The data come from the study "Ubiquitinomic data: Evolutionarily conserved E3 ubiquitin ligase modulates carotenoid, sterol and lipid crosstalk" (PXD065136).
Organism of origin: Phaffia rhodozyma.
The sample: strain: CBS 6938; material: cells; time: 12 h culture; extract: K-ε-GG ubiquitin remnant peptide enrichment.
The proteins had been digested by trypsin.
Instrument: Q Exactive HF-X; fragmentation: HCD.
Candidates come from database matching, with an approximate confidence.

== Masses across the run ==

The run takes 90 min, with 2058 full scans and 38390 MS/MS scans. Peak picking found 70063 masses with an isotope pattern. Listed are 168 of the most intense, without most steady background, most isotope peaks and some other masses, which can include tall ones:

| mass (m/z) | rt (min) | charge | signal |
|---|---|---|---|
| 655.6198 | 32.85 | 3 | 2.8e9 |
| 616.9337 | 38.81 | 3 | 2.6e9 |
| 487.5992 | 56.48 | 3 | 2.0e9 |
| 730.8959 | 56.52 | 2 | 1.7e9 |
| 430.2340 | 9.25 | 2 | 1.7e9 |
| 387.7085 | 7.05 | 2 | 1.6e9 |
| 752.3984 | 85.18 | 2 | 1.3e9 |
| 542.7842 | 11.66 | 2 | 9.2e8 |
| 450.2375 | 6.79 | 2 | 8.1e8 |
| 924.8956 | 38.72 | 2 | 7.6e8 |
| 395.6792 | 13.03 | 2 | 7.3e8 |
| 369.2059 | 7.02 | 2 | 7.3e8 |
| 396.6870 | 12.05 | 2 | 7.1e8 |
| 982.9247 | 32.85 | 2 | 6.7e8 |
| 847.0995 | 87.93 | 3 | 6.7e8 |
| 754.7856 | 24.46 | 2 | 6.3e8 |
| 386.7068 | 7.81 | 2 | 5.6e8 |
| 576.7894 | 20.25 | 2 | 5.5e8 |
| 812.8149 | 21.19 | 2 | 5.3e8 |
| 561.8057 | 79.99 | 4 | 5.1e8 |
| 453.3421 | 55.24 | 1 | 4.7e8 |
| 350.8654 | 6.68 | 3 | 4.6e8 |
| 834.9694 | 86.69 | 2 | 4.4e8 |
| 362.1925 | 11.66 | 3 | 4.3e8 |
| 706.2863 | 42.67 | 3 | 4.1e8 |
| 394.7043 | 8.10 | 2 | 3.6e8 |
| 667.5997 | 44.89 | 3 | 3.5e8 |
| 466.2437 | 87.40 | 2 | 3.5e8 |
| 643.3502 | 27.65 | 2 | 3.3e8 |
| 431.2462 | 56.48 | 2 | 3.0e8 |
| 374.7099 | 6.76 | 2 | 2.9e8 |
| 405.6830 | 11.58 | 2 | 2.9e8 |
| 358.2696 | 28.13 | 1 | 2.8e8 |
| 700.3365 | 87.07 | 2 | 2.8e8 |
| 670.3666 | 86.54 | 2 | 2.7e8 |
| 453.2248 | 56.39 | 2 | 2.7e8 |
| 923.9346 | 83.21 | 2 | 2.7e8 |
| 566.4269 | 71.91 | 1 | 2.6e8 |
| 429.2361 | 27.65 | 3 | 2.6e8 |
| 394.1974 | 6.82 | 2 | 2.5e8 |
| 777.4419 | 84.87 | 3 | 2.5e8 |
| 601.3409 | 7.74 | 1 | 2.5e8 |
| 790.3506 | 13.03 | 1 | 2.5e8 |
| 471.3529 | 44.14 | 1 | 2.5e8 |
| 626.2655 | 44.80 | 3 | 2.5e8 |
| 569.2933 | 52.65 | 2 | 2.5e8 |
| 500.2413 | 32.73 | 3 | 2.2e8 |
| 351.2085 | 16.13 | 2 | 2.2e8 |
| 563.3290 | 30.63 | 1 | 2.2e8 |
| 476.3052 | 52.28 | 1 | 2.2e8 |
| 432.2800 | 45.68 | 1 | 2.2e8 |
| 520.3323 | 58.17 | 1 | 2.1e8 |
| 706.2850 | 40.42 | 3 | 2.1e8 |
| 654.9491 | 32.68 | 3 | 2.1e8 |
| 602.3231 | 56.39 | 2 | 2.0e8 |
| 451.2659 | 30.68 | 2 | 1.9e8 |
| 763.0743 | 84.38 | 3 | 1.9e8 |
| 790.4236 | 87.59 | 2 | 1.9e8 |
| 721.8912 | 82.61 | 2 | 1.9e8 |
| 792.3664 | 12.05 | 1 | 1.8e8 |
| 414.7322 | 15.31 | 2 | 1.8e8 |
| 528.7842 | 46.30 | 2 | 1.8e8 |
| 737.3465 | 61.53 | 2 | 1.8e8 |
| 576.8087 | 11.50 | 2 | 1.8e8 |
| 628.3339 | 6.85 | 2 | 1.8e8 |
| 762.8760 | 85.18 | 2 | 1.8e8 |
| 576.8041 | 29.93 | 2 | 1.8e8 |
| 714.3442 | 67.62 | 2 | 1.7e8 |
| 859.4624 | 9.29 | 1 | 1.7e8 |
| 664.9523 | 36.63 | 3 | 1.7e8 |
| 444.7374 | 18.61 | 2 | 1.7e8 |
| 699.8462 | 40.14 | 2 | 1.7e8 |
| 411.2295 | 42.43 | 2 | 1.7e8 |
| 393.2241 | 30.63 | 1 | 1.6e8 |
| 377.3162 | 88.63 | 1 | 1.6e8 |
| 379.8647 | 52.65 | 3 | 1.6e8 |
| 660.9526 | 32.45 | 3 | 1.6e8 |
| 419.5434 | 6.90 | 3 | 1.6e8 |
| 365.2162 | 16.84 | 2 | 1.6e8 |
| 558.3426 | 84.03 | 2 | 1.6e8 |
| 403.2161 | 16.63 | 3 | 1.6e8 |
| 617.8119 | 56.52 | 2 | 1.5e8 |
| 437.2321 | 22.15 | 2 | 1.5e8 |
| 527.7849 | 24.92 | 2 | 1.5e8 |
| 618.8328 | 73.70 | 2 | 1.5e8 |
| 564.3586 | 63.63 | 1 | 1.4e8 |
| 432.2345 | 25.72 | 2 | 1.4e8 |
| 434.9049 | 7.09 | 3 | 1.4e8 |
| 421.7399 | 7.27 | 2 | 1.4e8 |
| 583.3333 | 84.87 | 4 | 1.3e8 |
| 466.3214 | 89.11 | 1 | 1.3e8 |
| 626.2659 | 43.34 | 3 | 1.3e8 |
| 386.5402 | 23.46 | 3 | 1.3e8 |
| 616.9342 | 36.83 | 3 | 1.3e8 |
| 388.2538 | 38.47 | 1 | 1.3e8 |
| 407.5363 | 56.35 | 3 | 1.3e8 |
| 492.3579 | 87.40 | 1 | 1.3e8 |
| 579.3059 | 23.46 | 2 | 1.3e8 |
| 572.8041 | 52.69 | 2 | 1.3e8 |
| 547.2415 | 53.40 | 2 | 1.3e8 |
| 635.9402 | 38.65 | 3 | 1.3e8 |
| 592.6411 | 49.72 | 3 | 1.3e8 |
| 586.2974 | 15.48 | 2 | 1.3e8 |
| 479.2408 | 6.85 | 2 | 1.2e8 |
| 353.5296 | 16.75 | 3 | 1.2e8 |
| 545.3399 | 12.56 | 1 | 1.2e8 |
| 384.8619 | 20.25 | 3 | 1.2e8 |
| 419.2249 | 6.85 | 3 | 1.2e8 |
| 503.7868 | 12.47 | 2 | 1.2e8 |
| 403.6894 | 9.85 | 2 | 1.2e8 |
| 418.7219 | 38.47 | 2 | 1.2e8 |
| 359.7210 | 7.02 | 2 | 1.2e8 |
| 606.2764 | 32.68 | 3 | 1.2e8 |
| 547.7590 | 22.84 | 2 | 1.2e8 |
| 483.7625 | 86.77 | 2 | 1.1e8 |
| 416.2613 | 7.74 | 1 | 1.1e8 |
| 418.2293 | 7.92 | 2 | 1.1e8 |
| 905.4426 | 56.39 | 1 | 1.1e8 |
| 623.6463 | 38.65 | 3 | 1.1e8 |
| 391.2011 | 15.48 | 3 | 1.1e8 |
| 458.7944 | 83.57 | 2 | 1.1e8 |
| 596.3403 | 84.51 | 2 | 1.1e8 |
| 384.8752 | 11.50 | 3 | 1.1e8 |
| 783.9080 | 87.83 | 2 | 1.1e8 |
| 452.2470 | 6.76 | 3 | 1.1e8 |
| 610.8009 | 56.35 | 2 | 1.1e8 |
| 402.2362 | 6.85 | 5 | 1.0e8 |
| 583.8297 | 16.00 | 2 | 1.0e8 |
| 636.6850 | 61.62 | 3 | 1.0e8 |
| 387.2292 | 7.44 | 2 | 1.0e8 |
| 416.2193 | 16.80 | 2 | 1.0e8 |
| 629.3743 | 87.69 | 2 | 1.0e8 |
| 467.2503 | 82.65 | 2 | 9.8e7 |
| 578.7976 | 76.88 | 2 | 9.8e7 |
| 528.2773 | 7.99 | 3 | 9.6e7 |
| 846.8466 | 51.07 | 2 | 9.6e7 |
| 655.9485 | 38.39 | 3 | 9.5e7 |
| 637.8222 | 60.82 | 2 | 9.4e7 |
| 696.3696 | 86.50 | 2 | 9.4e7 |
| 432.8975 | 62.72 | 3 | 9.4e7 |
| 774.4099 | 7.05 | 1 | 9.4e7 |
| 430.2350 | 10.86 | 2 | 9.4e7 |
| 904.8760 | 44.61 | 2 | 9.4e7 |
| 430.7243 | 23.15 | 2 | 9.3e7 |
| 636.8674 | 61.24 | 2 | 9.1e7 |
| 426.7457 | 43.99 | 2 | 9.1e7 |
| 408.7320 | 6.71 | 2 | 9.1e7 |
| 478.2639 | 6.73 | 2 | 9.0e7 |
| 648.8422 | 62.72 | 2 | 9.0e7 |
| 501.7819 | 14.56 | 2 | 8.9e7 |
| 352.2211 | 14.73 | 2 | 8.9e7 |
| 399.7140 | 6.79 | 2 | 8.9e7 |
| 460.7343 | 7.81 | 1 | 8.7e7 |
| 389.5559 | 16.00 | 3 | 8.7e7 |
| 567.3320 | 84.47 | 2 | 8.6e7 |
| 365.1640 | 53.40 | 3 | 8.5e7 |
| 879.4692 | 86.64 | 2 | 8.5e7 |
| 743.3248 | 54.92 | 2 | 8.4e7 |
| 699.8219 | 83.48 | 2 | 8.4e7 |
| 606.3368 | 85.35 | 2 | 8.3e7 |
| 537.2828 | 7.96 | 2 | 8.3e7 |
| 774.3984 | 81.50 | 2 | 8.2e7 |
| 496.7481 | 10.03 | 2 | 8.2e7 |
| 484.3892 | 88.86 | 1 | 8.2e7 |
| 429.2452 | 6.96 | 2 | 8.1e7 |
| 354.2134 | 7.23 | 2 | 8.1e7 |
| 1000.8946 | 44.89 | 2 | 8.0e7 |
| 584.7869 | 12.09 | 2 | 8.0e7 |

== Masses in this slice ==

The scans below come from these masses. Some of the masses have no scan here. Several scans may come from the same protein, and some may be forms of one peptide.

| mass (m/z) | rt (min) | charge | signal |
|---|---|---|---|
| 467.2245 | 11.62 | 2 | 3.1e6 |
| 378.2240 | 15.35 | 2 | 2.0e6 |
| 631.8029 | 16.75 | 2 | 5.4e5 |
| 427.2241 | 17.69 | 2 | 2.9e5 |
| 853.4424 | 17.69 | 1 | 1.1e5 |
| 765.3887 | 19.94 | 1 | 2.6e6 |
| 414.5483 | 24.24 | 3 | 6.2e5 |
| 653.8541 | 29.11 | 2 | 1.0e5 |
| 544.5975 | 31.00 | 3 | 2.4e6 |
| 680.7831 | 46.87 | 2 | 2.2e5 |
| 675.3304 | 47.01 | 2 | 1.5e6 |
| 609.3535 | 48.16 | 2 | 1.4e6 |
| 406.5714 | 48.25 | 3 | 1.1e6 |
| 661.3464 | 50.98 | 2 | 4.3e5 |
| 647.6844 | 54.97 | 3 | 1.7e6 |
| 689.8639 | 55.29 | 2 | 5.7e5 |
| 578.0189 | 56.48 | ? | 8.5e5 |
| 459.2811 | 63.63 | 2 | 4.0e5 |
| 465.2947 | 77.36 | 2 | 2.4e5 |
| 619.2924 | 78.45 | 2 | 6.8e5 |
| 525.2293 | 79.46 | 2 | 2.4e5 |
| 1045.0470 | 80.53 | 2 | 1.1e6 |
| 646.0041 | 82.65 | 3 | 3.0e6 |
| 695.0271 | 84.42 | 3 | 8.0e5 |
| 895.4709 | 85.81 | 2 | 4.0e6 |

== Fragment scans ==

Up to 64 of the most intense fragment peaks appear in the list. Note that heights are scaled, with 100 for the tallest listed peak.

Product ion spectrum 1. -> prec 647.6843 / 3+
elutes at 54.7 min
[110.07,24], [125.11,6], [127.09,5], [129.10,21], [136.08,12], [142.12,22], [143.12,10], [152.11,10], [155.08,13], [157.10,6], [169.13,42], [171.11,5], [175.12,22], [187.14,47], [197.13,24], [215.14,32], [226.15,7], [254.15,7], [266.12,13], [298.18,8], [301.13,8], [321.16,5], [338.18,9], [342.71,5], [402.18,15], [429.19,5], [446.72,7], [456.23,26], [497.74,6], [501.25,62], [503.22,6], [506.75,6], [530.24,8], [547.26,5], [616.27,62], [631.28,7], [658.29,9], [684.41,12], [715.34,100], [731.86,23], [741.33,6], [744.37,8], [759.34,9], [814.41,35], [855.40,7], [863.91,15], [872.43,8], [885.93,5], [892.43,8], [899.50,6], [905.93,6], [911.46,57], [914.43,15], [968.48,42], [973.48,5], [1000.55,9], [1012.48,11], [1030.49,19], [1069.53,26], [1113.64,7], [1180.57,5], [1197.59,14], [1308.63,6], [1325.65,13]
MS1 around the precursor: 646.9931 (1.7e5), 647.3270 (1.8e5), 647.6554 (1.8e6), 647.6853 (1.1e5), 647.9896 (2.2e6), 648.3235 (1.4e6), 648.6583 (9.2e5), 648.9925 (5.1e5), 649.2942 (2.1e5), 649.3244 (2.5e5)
Peptide call: GVSENELVITSQPK(+114.04)AVR
Posterior probability: 65%
Peak annotations: y1 = 175.12, a2 = 129.10, y5 = 684.41, y8 = 1000.55, y9 = 1113.64, y7 = 899.50, b2 = 157.10, y5^2+ = 342.71
Another precursor seems to contribute: LTTYHQQTGPVVDYYR (3+, m/z 647.66): b2 = 215.14, y2 = 338.18, y3 = 501.25, y4 = 616.27, y5 = 715.34, b6 = 744.37, y6 = 814.41, b7 = 872.43, y7 = 911.46, y8 = 968.48, b8 = 973.48, b9 = 1030.49, y9 = 1069.53, y10 = 1197.59, y11 = 1325.65

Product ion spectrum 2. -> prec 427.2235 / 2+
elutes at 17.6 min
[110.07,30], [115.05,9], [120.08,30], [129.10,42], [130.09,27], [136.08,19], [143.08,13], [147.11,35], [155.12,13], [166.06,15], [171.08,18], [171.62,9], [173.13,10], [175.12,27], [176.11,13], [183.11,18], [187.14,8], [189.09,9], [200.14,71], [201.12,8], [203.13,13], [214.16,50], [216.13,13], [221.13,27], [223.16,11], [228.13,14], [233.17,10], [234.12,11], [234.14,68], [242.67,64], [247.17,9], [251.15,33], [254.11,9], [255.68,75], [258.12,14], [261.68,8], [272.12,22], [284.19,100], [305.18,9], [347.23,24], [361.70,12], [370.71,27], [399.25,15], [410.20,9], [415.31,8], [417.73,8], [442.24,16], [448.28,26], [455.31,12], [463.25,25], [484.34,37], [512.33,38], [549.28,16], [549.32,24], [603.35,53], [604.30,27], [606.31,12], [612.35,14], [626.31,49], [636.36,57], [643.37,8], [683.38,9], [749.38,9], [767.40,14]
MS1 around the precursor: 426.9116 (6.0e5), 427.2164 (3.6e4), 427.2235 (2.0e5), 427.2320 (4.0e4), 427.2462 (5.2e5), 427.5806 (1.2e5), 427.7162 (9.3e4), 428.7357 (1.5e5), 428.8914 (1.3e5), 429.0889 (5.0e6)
Peptide call: NLYGTSAK
Posterior probability: 99%
Peak annotations: a2 = 200.14, y6 = 626.31, y1-H2O = 129.10, y1 = 147.11, y1-NH3 = 130.09, y5 = 463.25, Y immonium = 136.08, b2 = 228.13, y3 = 305.18, y2-NH3 = 201.12

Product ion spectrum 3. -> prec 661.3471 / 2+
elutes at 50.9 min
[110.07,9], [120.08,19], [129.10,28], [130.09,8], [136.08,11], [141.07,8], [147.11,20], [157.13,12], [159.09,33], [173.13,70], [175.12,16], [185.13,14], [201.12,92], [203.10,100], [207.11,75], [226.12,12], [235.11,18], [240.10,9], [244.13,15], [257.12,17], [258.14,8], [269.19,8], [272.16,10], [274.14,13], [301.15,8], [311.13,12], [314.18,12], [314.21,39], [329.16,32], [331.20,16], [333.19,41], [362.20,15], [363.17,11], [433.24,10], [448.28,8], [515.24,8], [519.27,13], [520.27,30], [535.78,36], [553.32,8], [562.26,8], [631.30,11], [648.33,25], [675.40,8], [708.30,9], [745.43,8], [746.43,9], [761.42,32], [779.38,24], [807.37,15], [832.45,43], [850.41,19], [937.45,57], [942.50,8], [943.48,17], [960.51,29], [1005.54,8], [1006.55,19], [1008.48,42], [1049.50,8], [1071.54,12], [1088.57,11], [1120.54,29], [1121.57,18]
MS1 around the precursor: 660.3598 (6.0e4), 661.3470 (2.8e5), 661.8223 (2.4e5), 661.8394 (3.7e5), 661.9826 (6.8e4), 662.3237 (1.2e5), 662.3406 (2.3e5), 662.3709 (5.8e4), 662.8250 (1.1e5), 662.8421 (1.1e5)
Peptide call: SLLASASEDTTVK
Posterior probability: 99%
Peak annotations: b2 = 201.12, a2 = 173.13, y9 = 937.45, y10 = 1008.48, b3 = 314.21, y1-H2O = 129.10, y7 = 779.38, y1 = 147.11, y8 = 850.41, y11 = 1121.57, internal-LAS = 272.16, y4 = 448.28, y1-NH3 = 130.09

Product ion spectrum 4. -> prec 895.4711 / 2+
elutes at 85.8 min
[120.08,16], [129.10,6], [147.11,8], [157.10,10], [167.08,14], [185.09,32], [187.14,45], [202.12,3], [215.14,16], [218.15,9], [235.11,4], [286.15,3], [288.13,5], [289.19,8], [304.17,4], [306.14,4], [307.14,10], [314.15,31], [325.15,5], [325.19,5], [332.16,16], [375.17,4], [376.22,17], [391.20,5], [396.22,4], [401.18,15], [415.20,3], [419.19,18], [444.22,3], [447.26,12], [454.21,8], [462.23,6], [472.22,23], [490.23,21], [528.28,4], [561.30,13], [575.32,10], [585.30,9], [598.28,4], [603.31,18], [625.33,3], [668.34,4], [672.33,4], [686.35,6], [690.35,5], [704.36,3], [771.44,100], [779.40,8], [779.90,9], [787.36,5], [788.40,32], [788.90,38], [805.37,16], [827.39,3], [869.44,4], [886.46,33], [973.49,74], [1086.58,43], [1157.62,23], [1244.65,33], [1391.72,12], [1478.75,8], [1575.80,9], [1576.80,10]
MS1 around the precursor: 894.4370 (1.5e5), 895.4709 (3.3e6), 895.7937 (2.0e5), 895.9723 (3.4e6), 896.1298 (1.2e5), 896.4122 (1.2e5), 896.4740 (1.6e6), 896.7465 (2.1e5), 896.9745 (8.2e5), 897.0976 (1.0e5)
Peptide call: TLPSFSALSDPLNASAAK
Posterior probability: 99%
Peak annotations: y8 = 771.44, y10 = 973.49, a2 = 187.14, y11 = 1086.58, y16^2+ M+1 = 788.90, y13 = 1244.65, y9 = 886.46, internal-PS = 185.09, y16^2+ = 788.40, internal-PSF-H2O = 314.15, y12 = 1157.62, internal-PSFSA = 490.23, internal-PSFS = 419.19, internal-PSFSAL = 603.31, y4 = 376.22, F immonium = 120.08, internal-PSF = 332.16, b2 = 215.14, internal-PS-H2O = 167.08, y6 = 561.30, y14 = 1391.72, y5 = 447.26, y16 M+1 = 1576.80, internal-PS-CO = 157.10, y2 = 218.15, y16 = 1575.80, y16-H2O^2+ M+1 = 779.90, y16-H2O^2+ = 779.40, y15 = 1478.75, y1 = 147.11, y3 = 289.19, b7-H2O = 686.35, y1-H2O = 129.10, internal-PLN = 325.19, internal-FSA-H2O = 288.13, internal-SF = 235.11, internal-FSA = 306.14, internal-PLNA = 396.22, y9-NH3 = 869.44, b5-H2O = 528.28, b7 = 704.36

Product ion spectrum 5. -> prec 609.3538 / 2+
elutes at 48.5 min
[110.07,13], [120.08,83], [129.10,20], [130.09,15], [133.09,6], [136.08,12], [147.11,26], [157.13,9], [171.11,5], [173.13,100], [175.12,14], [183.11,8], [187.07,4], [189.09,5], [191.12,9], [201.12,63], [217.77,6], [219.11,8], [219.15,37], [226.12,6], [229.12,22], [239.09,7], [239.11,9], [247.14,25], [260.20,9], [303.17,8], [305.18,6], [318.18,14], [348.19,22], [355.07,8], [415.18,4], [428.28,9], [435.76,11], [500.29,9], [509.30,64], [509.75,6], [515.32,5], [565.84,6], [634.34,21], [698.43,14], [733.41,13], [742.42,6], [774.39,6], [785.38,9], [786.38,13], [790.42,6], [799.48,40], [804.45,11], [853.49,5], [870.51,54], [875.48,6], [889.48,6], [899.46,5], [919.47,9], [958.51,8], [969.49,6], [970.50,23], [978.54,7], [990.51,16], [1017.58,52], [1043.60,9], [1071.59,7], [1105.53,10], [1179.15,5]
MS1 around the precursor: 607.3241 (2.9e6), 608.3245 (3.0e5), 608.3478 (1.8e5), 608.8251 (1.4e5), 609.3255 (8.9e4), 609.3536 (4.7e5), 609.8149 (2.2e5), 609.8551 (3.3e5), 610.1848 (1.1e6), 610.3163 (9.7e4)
Peptide call: SLFATNRPALK
Posterior probability: 99%
Peak annotations: a2 = 173.13, F immonium = 120.08, y9^2+ = 509.30, b2 = 201.12, y8 = 870.51, y9 = 1017.58, y7 = 799.48, y1 = 147.11, b3 = 348.19, y1-H2O = 129.10, y1-NH3 = 130.09, y6 = 698.43, y8^2+ = 435.76, internal-FA-CO = 191.12, a10 = 1043.60, y2 = 260.20, y4 = 428.28, y9-H2O^2+ = 500.29, b9 = 958.51, internal-FA = 219.11, b2-H2O = 183.11, b10 = 1071.59, y10^2+ = 565.84, b7 = 790.42, y8-NH3 = 853.49

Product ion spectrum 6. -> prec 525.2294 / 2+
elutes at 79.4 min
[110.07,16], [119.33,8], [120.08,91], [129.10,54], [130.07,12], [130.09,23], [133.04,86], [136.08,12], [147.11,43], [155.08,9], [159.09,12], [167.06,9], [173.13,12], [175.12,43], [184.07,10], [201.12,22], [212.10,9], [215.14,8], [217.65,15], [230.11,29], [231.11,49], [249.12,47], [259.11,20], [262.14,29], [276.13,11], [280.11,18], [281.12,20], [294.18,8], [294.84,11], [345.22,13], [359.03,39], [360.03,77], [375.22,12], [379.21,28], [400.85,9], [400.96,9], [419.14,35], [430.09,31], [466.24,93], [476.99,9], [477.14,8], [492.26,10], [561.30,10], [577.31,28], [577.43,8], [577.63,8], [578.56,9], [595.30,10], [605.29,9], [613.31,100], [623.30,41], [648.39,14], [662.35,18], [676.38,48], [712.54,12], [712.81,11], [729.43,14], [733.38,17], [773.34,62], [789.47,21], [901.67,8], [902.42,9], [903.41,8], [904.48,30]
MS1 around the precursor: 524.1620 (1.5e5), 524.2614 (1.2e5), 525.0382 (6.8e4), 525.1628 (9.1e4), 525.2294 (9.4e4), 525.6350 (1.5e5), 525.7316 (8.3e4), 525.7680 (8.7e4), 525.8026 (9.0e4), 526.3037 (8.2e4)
Peptide call: EFC(+57.02)FSGFR
Posterior probability: 99%
Peak annotations: y5 = 613.31, y4 = 466.24, F immonium = 120.08, C(cam) immonium = 133.04, y6 = 773.34, a2 = 249.12, y1 = 175.12, b3-H2O = 419.14, y3 = 379.21, b2-H2O = 259.11, y5-H2O = 595.30
Another precursor seems to contribute: GFKPVSLLATTDAVR (3+, m/z 525.64): y3 = 345.22, y5 = 561.30, y6 = 662.35, b7 = 729.43, y7 = 733.38

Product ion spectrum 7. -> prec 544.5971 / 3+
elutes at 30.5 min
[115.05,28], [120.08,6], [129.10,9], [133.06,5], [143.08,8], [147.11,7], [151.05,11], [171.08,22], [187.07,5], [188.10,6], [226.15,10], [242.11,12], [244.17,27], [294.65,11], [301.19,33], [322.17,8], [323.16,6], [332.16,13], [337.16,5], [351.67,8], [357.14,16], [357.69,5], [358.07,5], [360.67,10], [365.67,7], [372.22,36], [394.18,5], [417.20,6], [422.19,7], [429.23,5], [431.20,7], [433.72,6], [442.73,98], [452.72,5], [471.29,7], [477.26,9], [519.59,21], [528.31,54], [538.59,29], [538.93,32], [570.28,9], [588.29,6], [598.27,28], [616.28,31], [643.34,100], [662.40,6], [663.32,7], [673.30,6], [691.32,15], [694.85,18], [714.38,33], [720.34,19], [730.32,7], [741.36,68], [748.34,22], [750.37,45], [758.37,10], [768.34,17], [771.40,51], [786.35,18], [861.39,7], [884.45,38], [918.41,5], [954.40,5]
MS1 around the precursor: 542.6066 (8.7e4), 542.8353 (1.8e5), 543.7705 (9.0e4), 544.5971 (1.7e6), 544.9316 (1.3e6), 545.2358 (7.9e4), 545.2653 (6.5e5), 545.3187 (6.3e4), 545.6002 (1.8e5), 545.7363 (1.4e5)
Peptide call: no reliable match

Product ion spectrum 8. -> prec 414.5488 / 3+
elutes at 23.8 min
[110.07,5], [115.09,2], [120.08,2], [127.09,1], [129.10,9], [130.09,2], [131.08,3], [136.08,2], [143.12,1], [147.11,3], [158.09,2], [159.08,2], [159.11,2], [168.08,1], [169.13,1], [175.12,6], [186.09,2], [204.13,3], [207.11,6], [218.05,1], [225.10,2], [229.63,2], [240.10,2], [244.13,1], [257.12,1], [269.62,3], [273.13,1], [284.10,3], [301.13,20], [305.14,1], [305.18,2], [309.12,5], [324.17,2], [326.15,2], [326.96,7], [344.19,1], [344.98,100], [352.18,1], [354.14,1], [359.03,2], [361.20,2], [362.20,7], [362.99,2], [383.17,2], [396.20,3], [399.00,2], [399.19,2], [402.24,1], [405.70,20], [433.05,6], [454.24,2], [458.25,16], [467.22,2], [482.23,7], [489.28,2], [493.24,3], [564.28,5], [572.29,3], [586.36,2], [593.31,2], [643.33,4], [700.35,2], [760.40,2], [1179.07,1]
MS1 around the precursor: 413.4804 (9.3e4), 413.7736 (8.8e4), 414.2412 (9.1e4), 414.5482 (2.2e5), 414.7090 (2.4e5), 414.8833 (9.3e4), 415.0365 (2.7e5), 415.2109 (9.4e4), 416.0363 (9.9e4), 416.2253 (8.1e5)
Peptide call: SASHVPVAMGTGK
Posterior probability: 90%
Peak annotations: y1-H2O = 129.10, b5 = 482.23, y4 = 362.20, y6 = 564.28, H immonium = 110.07, y1 = 147.11, y2 = 204.13, y5 = 493.24, a2 = 131.08, b4 = 383.17, a5 = 454.24, y8 = 760.40, y3 = 305.18, b2 = 159.08, y1-NH3 = 130.09, y4-H2O = 344.19

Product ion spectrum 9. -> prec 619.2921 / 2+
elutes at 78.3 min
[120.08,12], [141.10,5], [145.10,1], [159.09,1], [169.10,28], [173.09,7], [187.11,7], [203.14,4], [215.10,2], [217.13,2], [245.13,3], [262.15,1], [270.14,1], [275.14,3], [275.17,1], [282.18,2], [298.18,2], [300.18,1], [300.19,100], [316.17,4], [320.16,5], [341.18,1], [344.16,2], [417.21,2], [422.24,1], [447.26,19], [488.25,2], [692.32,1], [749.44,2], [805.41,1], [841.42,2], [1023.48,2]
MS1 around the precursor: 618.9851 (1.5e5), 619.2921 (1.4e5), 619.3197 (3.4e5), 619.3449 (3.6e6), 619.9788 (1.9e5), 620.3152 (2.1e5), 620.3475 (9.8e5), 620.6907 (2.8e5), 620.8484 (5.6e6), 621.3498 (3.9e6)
Peptide call: DVSMLTWEEK
Posterior probability: 90%
Peak annotations: a2 = 187.11, y8 = 1023.48, b2 = 215.10, y5 = 692.32, y6 = 805.41, W immonium = 159.09

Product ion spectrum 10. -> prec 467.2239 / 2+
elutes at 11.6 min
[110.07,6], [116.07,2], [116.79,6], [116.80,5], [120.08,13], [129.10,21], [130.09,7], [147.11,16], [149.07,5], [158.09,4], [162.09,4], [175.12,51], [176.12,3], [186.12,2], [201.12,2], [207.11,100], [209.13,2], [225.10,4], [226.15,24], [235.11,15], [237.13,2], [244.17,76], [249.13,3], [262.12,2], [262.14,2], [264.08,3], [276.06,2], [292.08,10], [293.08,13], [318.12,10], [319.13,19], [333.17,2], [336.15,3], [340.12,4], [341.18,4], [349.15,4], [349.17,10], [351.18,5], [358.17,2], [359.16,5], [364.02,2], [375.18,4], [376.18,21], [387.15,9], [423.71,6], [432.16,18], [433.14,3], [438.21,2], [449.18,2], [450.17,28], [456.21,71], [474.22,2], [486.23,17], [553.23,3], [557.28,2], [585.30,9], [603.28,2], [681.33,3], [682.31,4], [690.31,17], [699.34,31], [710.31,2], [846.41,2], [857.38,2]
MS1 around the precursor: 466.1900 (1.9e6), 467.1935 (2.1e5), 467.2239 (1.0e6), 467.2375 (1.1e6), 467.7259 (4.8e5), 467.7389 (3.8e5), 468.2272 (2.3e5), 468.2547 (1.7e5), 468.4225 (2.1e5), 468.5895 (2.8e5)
Peptide call: SFNVHSDK
Posterior probability: 99%
Peak annotations: a2 = 207.11, y6 = 699.34, y1-H2O = 129.10, y4 = 486.23, y1 = 147.11, b2 = 235.11, F immonium = 120.08, y3 = 349.17, y5 = 585.30, y1-NH3 = 130.09, y7^2+ = 423.71, H immonium = 110.07, internal-NVH = 351.18, y6-NH3 = 682.31, b3 = 349.15, internal-HSD = 340.12, y6-H2O = 681.33, internal-NVHS = 438.21, y2 = 262.14, y7 = 846.41

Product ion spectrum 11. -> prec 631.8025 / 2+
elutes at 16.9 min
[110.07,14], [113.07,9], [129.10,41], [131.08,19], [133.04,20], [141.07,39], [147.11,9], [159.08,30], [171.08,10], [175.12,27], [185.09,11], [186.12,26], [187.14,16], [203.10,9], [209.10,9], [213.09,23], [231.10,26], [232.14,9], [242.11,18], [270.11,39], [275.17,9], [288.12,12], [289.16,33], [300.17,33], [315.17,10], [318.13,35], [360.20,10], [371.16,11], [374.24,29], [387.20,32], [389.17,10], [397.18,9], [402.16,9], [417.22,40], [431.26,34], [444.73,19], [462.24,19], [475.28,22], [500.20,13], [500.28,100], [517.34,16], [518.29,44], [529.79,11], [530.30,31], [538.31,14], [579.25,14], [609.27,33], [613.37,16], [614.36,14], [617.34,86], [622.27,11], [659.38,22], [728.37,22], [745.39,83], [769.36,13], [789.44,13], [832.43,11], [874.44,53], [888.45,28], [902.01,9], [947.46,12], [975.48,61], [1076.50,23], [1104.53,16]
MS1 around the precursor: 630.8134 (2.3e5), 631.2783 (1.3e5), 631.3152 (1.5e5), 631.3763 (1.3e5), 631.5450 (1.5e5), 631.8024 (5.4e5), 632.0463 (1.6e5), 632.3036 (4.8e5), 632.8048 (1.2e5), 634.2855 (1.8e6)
Peptide call: GTETEQSLQNR
Posterior probability: 99%
Peak annotations: y5 = 617.34, y6 = 745.39, y8 = 975.48, y7 = 874.44, y3 = 417.22, b2-H2O = 141.07, b3-H2O = 270.11, y2 = 289.16, y5-H2O^2+ = 300.17, y4 = 530.30, b2 = 159.08, y1 = 175.12, internal-TE = 231.10, internal-TE-H2O = 213.09, y6-NH3 = 728.37, a2 = 131.08, y9 = 1104.53, b5-H2O = 500.20, b3 = 288.12, b4-H2O = 371.16, b4 = 389.17, internal-TE-CO = 203.10

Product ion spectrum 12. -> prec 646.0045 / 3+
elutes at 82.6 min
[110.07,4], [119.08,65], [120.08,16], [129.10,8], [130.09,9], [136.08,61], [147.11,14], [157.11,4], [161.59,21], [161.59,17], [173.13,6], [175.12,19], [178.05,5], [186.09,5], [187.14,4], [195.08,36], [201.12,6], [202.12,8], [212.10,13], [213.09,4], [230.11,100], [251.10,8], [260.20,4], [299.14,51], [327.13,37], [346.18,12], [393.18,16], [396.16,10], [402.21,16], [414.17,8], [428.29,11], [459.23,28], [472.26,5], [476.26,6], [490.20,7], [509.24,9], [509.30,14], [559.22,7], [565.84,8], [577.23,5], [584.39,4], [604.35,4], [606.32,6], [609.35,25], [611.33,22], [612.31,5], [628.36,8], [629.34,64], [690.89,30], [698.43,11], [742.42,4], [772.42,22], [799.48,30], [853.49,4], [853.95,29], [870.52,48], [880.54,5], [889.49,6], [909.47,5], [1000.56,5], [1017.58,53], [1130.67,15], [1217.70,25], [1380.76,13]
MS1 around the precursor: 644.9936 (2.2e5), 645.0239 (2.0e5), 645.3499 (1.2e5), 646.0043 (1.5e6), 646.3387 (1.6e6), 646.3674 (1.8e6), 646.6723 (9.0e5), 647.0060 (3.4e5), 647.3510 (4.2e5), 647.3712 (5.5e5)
Against scan 5, the neutral mass is about 718.30 Da heavier. Shared peaks include scan 5's y2, y4, y6, y7, y8, y9, y9^2+ and y10^2+.
Peptide call: TQYYYSLFATNRPALK
Posterior probability: 99%
Peak annotations: b2 = 230.11, Y immonium = 136.08, y9 = 1017.58, internal-YY-CO = 299.14, y8 = 870.52, internal-YY = 327.13, y12^2+ = 690.89, y7 = 799.48, y14^2+ = 853.95, y11^2+ = 609.35, y11 = 1217.70, y13^2+ = 772.42, F immonium = 120.08, b3 = 393.18, y10 = 1130.67, y9^2+ = 509.30, y1 = 147.11, b2-H2O = 212.10, y12 = 1380.76, y6 = 698.43, y4 = 428.29, internal-YYS-H2O = 396.16, y1-NH3 = 130.09, y1-H2O = 129.10, internal-YYS = 414.17, internal-YS = 251.10, y10^2+ = 565.84, a2 = 202.12, internal-YYY = 490.20, internal-SL = 201.12, internal-SL-CO = 173.13, y15-NH3^2+ = 909.47, internal-YYYS = 577.23, y9-NH3 = 1000.56, y5 = 584.39, b2-NH3 = 213.09, y8-NH3 = 853.49, y2 = 260.20

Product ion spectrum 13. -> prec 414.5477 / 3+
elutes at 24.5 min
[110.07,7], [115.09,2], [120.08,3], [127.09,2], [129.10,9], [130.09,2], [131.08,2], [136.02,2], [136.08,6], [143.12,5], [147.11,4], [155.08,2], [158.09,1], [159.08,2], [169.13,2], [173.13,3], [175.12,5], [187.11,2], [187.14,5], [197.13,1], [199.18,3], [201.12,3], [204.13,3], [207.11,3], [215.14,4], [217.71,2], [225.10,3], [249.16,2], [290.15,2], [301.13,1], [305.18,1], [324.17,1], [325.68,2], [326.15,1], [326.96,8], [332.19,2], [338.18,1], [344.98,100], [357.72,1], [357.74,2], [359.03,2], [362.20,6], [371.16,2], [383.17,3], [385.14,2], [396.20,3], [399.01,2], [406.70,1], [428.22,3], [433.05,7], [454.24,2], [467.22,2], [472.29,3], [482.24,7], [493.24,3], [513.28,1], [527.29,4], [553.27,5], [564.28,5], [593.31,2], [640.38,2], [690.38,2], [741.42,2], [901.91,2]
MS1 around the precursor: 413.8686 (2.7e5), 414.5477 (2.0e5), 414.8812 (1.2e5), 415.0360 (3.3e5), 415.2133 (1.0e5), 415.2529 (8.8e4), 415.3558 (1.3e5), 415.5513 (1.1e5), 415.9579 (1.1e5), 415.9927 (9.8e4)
The same precursor as scan 8. Recurring here: that scan's b4, b5, y1, y2, y3, y4, y5 and y6.
Peptide call: SASHVPVAMGTGK
Posterior probability: 99%
Peak annotations: y1-H2O = 129.10, H immonium = 110.07, b5 = 482.24, y4 = 362.20, y6 = 564.28, y1 = 147.11, y5 = 493.24, b4 = 383.17, y2 = 204.13, a2 = 131.08, b2 = 159.08, y1-NH3 = 130.09, b6^2+ = 290.15, y2-NH3 = 187.11, a5 = 454.24, y3 = 305.18

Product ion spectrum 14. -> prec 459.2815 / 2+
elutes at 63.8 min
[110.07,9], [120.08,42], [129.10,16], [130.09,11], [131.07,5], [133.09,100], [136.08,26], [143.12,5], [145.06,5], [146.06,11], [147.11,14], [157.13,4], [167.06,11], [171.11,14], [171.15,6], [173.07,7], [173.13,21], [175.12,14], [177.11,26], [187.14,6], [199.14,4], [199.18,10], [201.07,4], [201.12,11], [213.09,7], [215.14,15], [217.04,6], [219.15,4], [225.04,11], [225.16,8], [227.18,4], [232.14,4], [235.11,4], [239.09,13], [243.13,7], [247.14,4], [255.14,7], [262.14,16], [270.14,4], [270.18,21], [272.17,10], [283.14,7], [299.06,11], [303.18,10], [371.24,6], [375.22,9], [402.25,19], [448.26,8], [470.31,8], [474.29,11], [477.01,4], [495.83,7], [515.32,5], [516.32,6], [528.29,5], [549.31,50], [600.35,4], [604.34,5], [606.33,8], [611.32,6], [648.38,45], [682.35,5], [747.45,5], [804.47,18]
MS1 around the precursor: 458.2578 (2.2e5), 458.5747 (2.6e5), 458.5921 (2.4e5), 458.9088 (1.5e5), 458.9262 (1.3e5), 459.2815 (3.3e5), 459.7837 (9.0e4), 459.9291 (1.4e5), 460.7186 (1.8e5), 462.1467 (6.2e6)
Peptide call: LGVVFVAGR
Posterior probability: 99%
Peak annotations: y5 = 549.31, y6 = 648.38, F immonium = 120.08, b3 = 270.18, y4 = 402.25, y8 = 804.47, y1 = 175.12, b2 = 171.11, y3 = 303.18, b5 = 516.32, y7 = 747.45, a2 = 143.12, y2 = 232.14

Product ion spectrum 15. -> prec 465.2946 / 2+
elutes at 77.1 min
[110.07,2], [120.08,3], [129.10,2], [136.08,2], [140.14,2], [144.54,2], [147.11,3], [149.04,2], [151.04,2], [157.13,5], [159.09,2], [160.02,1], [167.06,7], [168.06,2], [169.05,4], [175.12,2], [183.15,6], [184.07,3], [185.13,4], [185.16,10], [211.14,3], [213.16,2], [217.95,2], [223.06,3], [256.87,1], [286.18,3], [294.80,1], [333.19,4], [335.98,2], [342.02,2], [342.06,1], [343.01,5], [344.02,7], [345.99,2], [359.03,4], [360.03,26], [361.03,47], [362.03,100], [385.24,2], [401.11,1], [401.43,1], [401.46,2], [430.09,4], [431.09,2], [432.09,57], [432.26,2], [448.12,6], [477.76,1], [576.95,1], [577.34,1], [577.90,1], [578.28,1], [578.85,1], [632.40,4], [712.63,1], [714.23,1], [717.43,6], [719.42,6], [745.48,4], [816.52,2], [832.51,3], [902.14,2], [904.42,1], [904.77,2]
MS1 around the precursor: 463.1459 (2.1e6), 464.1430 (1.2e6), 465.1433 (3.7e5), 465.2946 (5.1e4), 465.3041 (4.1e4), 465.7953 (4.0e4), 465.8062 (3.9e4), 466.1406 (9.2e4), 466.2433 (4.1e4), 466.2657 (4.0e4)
Peptide call: VLSVVVWK
Posterior probability: 90%
Peak annotations: a2 = 185.16, y6 = 717.43, y2 = 333.19, y1 = 147.11, y1-H2O = 129.10, y3 = 432.26, b2 = 213.16, W immonium = 159.09

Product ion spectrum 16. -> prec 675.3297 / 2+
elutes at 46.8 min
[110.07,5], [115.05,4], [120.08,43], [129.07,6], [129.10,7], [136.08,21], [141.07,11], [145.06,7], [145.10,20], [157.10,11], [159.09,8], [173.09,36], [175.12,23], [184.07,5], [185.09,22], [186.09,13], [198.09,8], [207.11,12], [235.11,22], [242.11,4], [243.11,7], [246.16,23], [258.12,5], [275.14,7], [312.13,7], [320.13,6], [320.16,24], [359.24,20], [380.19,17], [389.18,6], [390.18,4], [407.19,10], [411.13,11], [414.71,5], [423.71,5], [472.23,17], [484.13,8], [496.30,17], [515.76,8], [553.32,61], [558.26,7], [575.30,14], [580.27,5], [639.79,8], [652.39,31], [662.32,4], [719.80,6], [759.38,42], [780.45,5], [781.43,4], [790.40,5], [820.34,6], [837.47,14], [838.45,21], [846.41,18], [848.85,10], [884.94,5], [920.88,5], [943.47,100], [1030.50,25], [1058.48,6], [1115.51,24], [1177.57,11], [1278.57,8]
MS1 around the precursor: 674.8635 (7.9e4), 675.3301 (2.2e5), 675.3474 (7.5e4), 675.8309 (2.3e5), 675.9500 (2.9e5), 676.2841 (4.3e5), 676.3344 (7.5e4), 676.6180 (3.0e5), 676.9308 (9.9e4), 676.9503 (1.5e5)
Peptide call: TAFSPSPSPTMAR
Posterior probability: 99%
Peak annotations: y9 = 943.47, F immonium = 120.08, y7 = 759.38, b2 = 173.09, y10 = 1030.50, b3 = 320.16, y1 = 175.12, y2 = 246.16, internal-SP = 185.09, internal-FS = 235.11, a2 = 145.10, y8 = 846.41, y7^2+ = 380.19, y9^2+ = 472.23, y5 = 575.30, internal-FS-CO = 207.11, internal-SP-CO = 157.10, y11 = 1177.57, b4 = 407.19, y10^2+ = 515.76, b4-H2O = 389.18, y8^2+ = 423.71, y8-H2O^2+ = 414.71, y6 = 662.32

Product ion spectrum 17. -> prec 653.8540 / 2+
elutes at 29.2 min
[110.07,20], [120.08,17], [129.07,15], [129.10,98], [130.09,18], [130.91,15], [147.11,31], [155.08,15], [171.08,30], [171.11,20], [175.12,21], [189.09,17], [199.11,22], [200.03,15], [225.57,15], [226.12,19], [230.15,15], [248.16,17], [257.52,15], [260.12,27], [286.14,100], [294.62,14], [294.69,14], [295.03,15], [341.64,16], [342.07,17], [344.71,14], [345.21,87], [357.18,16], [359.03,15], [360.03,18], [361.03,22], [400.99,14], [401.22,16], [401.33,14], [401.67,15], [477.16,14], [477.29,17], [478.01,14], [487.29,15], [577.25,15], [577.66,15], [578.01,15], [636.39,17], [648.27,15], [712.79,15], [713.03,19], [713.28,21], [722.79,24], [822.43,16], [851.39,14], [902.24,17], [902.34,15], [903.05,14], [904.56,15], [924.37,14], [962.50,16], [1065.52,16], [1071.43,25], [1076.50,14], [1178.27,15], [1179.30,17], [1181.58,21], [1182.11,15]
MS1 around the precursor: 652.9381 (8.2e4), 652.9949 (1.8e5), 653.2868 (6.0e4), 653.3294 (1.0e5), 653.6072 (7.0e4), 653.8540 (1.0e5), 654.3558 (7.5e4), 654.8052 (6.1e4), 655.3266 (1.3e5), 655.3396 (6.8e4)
Peptide call: KLENGYASVPTK
Posterior probability: 90%
Peak annotations: y1-H2O = 129.10, y3 = 345.21, y1 = 147.11, y1-NH3 = 130.09, y2 = 248.16, b9 = 962.50, y10 = 1065.52, y8 = 822.43, y2-H2O = 230.15

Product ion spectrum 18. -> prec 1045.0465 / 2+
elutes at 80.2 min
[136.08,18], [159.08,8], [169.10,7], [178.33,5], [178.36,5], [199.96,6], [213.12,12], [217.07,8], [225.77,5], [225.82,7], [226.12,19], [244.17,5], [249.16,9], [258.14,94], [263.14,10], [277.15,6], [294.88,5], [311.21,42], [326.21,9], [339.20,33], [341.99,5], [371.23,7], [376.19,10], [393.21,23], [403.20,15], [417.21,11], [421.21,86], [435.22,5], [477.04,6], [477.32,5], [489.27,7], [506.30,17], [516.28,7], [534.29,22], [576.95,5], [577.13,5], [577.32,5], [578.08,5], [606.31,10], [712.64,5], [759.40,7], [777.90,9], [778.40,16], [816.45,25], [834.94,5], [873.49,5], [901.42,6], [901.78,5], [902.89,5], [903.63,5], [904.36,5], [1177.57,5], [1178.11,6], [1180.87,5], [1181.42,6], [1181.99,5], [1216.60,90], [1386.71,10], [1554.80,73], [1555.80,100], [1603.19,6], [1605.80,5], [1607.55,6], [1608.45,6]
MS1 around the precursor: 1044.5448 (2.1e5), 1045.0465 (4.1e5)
Peptide call: SAVYIPAGIPSSEPITSSPSK at M+1
Posterior probability: 90%
Peak annotations: y16 M+1 = 1555.80, b3 = 258.14, y12 = 1216.60, b4 = 421.21, y16 = 1554.80, internal-IPAG = 339.20, y8 = 816.45, a4 = 393.21, b5 = 534.29, internal-PAG = 226.12, Y immonium = 136.08, a5 = 506.30, y16^2+ M+1 = 778.40, b4-H2O = 403.20, internal-VY = 263.14, y6 = 606.31, y14 = 1386.71, y16^2+ = 777.90, internal-YI-CO = 249.16, b2 = 159.08, b5-H2O = 516.28, b8 = 759.40, internal-PA = 169.10, internal-YI = 277.15

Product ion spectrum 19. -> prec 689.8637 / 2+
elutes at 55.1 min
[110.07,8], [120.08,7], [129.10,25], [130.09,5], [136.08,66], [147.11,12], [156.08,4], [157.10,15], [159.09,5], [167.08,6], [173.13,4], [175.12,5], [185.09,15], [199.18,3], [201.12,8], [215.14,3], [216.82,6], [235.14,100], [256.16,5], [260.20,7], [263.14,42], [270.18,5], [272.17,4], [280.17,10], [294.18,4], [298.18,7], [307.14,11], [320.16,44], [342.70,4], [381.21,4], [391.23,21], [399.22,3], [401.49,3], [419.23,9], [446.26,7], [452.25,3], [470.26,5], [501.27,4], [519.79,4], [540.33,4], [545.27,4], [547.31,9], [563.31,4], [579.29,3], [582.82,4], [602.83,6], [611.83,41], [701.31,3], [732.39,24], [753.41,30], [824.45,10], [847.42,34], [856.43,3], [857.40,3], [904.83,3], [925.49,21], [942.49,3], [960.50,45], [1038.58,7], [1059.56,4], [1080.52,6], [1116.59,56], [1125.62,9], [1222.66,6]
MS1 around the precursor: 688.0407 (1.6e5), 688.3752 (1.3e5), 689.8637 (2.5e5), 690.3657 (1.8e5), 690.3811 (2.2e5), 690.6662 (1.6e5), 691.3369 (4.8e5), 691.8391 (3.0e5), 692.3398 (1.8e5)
Peptide call: YVGVIDGQTGEIK
Posterior probability: 99%
Peak annotations: a2 = 235.14, Y immonium = 136.08, y11 = 1116.59, y9 = 960.50, b3 = 320.16, b2 = 263.14, y8 = 847.42, y1-H2O = 129.10, y7 = 732.39, a4 = 391.23, y1 = 147.11, b4 = 419.23, y5 = 547.31, y4 = 446.26, y2 = 260.20, internal-VGV = 256.16, y1-NH3 = 130.09, internal-GVI = 270.18, y10 = 1059.56, y9-H2O = 942.49
Another precursor seems to contribute: GVPSLTAPHVIC(+57.02)K (2+, m/z 689.88): b2 = 157.10, y2 = 307.14, y6 = 753.41, y7 = 824.45, y8 = 925.49, y9 = 1038.58, y11 = 1222.66

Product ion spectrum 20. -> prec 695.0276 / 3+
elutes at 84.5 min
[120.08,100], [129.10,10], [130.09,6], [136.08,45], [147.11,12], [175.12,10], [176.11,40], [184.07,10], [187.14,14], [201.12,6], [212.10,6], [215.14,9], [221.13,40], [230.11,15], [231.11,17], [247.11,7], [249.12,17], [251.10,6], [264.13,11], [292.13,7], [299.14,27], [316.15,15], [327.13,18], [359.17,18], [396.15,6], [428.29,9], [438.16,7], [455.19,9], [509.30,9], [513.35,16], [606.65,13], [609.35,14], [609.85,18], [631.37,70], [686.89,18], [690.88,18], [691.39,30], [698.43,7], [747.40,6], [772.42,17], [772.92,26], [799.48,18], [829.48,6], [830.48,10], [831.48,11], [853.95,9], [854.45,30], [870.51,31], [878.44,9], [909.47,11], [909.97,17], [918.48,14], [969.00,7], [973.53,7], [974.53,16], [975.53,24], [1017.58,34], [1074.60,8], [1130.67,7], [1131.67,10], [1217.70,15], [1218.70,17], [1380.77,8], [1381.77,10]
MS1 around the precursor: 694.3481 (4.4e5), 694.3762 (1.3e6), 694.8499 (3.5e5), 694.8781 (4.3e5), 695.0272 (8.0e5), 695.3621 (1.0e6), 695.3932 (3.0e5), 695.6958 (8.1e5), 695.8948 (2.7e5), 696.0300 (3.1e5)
Compared with scan 12, the neutral mass is about 147.07 Da heavier. The peaks in common include that scan's y9^2+, y10, y11, y11^2+, y12, y12^2+, y13^2+ and y14^2+.
Peptide call: FTQYYYSLFATNRPALK
Posterior probability: 99%
Peak annotations: F immonium = 120.08, Y immonium = 136.08, a2 = 221.13, y9 = 1017.58, y8 = 870.51, y12^2+ M+1 = 691.39, internal-YY-CO = 299.14, y13^2+ M+1 = 772.92, y11^2+ M+1 = 609.85, y12^2+ = 690.88, y7 = 799.48, internal-YY = 327.13, b3-H2O = 359.17, b2-H2O = 231.11, b2 = 249.12, y11 M+1 = 1218.70, y13^2+ = 772.42, y11 = 1217.70, internal-TQ = 230.11, y11^2+ = 609.35, y1 = 147.11, internal-QY-CO = 264.13, y1-H2O = 129.10, y12 M+1 = 1381.77, y4 = 428.29, y14^2+ = 853.95, y9^2+ = 509.30, internal-QYY = 455.19, y12 = 1380.77, y6 = 698.43, internal-QY = 292.13, y10 = 1130.67, internal-YS = 251.10, internal-SL = 201.12, y1-NH3 = 130.09, internal-TQ-H2O = 212.10

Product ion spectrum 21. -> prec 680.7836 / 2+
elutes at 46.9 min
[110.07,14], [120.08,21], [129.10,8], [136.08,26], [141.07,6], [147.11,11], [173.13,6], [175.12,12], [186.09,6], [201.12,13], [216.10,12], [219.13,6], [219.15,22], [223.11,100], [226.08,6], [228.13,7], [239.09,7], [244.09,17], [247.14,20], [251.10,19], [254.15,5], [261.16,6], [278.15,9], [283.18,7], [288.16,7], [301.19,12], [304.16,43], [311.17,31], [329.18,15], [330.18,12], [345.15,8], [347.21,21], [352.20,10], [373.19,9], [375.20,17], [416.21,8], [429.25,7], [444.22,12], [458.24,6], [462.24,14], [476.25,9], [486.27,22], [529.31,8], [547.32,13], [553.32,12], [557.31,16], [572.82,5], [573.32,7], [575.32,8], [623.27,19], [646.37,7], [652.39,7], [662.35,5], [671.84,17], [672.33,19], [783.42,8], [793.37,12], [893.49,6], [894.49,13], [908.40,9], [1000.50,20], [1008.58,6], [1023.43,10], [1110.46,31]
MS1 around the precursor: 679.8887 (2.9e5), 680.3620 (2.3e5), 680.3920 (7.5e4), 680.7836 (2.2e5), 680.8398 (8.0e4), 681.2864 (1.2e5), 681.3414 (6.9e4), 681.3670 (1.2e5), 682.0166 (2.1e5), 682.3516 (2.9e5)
Peptide call: SYSDDGISEEMK
Posterior probability: 99%
Peak annotations: a2 = 223.11, y10 = 1110.46, Y immonium = 136.08, b2 = 251.10, y5 = 623.27, y7 = 793.37, y1 = 147.11, y9 = 1023.43, y2 = 278.15, y8 = 908.40, y1-H2O = 129.10

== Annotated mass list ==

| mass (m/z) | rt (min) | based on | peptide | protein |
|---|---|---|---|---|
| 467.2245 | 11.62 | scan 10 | SFNVHSDK | WD40 repeat-containing protein (A0A0F7SMJ7) |
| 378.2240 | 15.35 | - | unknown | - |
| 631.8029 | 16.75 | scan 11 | GTETEQSLQNR | Guanylate kinase (A0A0F7SMX5) |
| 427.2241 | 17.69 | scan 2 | NLYGTSAK | Guanylate kinase (A0A0F7SMX5) |
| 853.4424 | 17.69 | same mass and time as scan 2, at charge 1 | NLYGTSAK | Guanylate kinase (A0A0F7SMX5) |
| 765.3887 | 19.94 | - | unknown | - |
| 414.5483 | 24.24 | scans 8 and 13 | SASHVPVAMGTGK | WD40 repeat-containing protein (A0A0F7SMJ7) |
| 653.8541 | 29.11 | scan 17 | KLENGYASVPTK | Homoserine dehydrogenase (A0A0F7SU47) |
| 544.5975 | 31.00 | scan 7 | unknown | - |
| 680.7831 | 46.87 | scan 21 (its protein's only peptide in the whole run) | SYSDDGISEEMK | Uncharacterized conserved protein (A0A0F7SU50) (rests on one peptide) |
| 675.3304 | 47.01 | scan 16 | TAFSPSPSPTMAR | Exosomal 3'-5' exoribonuclease complex, subunit Rrp44/Dis3 (A0A0F7SED1) |
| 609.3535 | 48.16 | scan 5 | SLFATNRPALK | Nuclear transport factor 2 (A0A0F7SQ96) |
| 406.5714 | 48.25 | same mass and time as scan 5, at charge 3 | SLFATNRPALK | Nuclear transport factor 2 (A0A0F7SQ96) |
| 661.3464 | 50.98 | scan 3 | SLLASASEDTTVK | WD40 repeat-containing protein (A0A0F7SMJ7) |
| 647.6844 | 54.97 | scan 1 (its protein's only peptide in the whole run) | GVSENELVITSQPK(+114.04)AVR (uncertain) | Vacuolar transmembrane tms1p (A0A0F7SFL4), if the peptide is right (rests on one peptide) |
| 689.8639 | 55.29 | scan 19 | YVGVIDGQTGEIK | Homoserine dehydrogenase (A0A0F7SU47) |
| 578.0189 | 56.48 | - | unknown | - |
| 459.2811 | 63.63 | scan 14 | LGVVFVAGR | Exosomal 3'-5' exoribonuclease complex, subunit Rrp44/Dis3 (A0A0F7SED1) |
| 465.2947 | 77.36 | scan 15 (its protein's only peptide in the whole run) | VLSVVVWK | Methyltransferase (A0A0F7SIF0) (rests on one peptide) |
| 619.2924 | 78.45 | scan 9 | DVSMLTWEEK | Nuclear transport factor 2 (A0A0F7SQ96) |
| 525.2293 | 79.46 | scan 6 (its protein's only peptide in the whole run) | EFC(+57.02)FSGFR | Uncharacterized protein (A0A0F7STI5) (rests on one peptide) |
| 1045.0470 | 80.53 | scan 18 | SAVYIPAGIPSSEPITSSPSK at M+1 | Homoserine dehydrogenase (A0A0F7SU47) |
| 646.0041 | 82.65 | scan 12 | TQYYYSLFATNRPALK | Nuclear transport factor 2 (A0A0F7SQ96) |
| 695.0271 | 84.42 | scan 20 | FTQYYYSLFATNRPALK | Nuclear transport factor 2 (A0A0F7SQ96) |
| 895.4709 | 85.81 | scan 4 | TLPSFSALSDPLNASAAK | WD40 repeat-containing protein (A0A0F7SMJ7) |

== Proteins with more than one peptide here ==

- Scans 2 and 11: 2 peptides of Guanylate kinase (A0A0F7SMX5, Phaffia rhodozyma). These scans cover residues 90-97 and 151-161 of its 217 residues.
- Scans 3, 4, 8, 10 and 13: 4 peptides of WD40 repeat-containing protein (A0A0F7SMJ7, Phaffia rhodozyma). These scans cover residues 264-276, 307-319, 334-341 and 413-430 of its 566 residues.
- Scans 5, 9, 12 and 20: 4 peptides of Nuclear transport factor 2 (A0A0F7SQ96, Phaffia rhodozyma). These scans cover residues 11-27 and 32-41 of its 123 residues.
- Scans 14 and 16: 2 peptides of Exosomal 3'-5' exoribonuclease complex, subunit Rrp44/Dis3 (A0A0F7SED1, Phaffia rhodozyma). These scans cover residues 876-884 and 1005-1017 of its 1090 residues.
- Scans 17, 18 and 19: 3 peptides of Homoserine dehydrogenase (A0A0F7SU47, Phaffia rhodozyma). These scans cover residues 44-64, 244-255 and 298-310 of its 374 residues.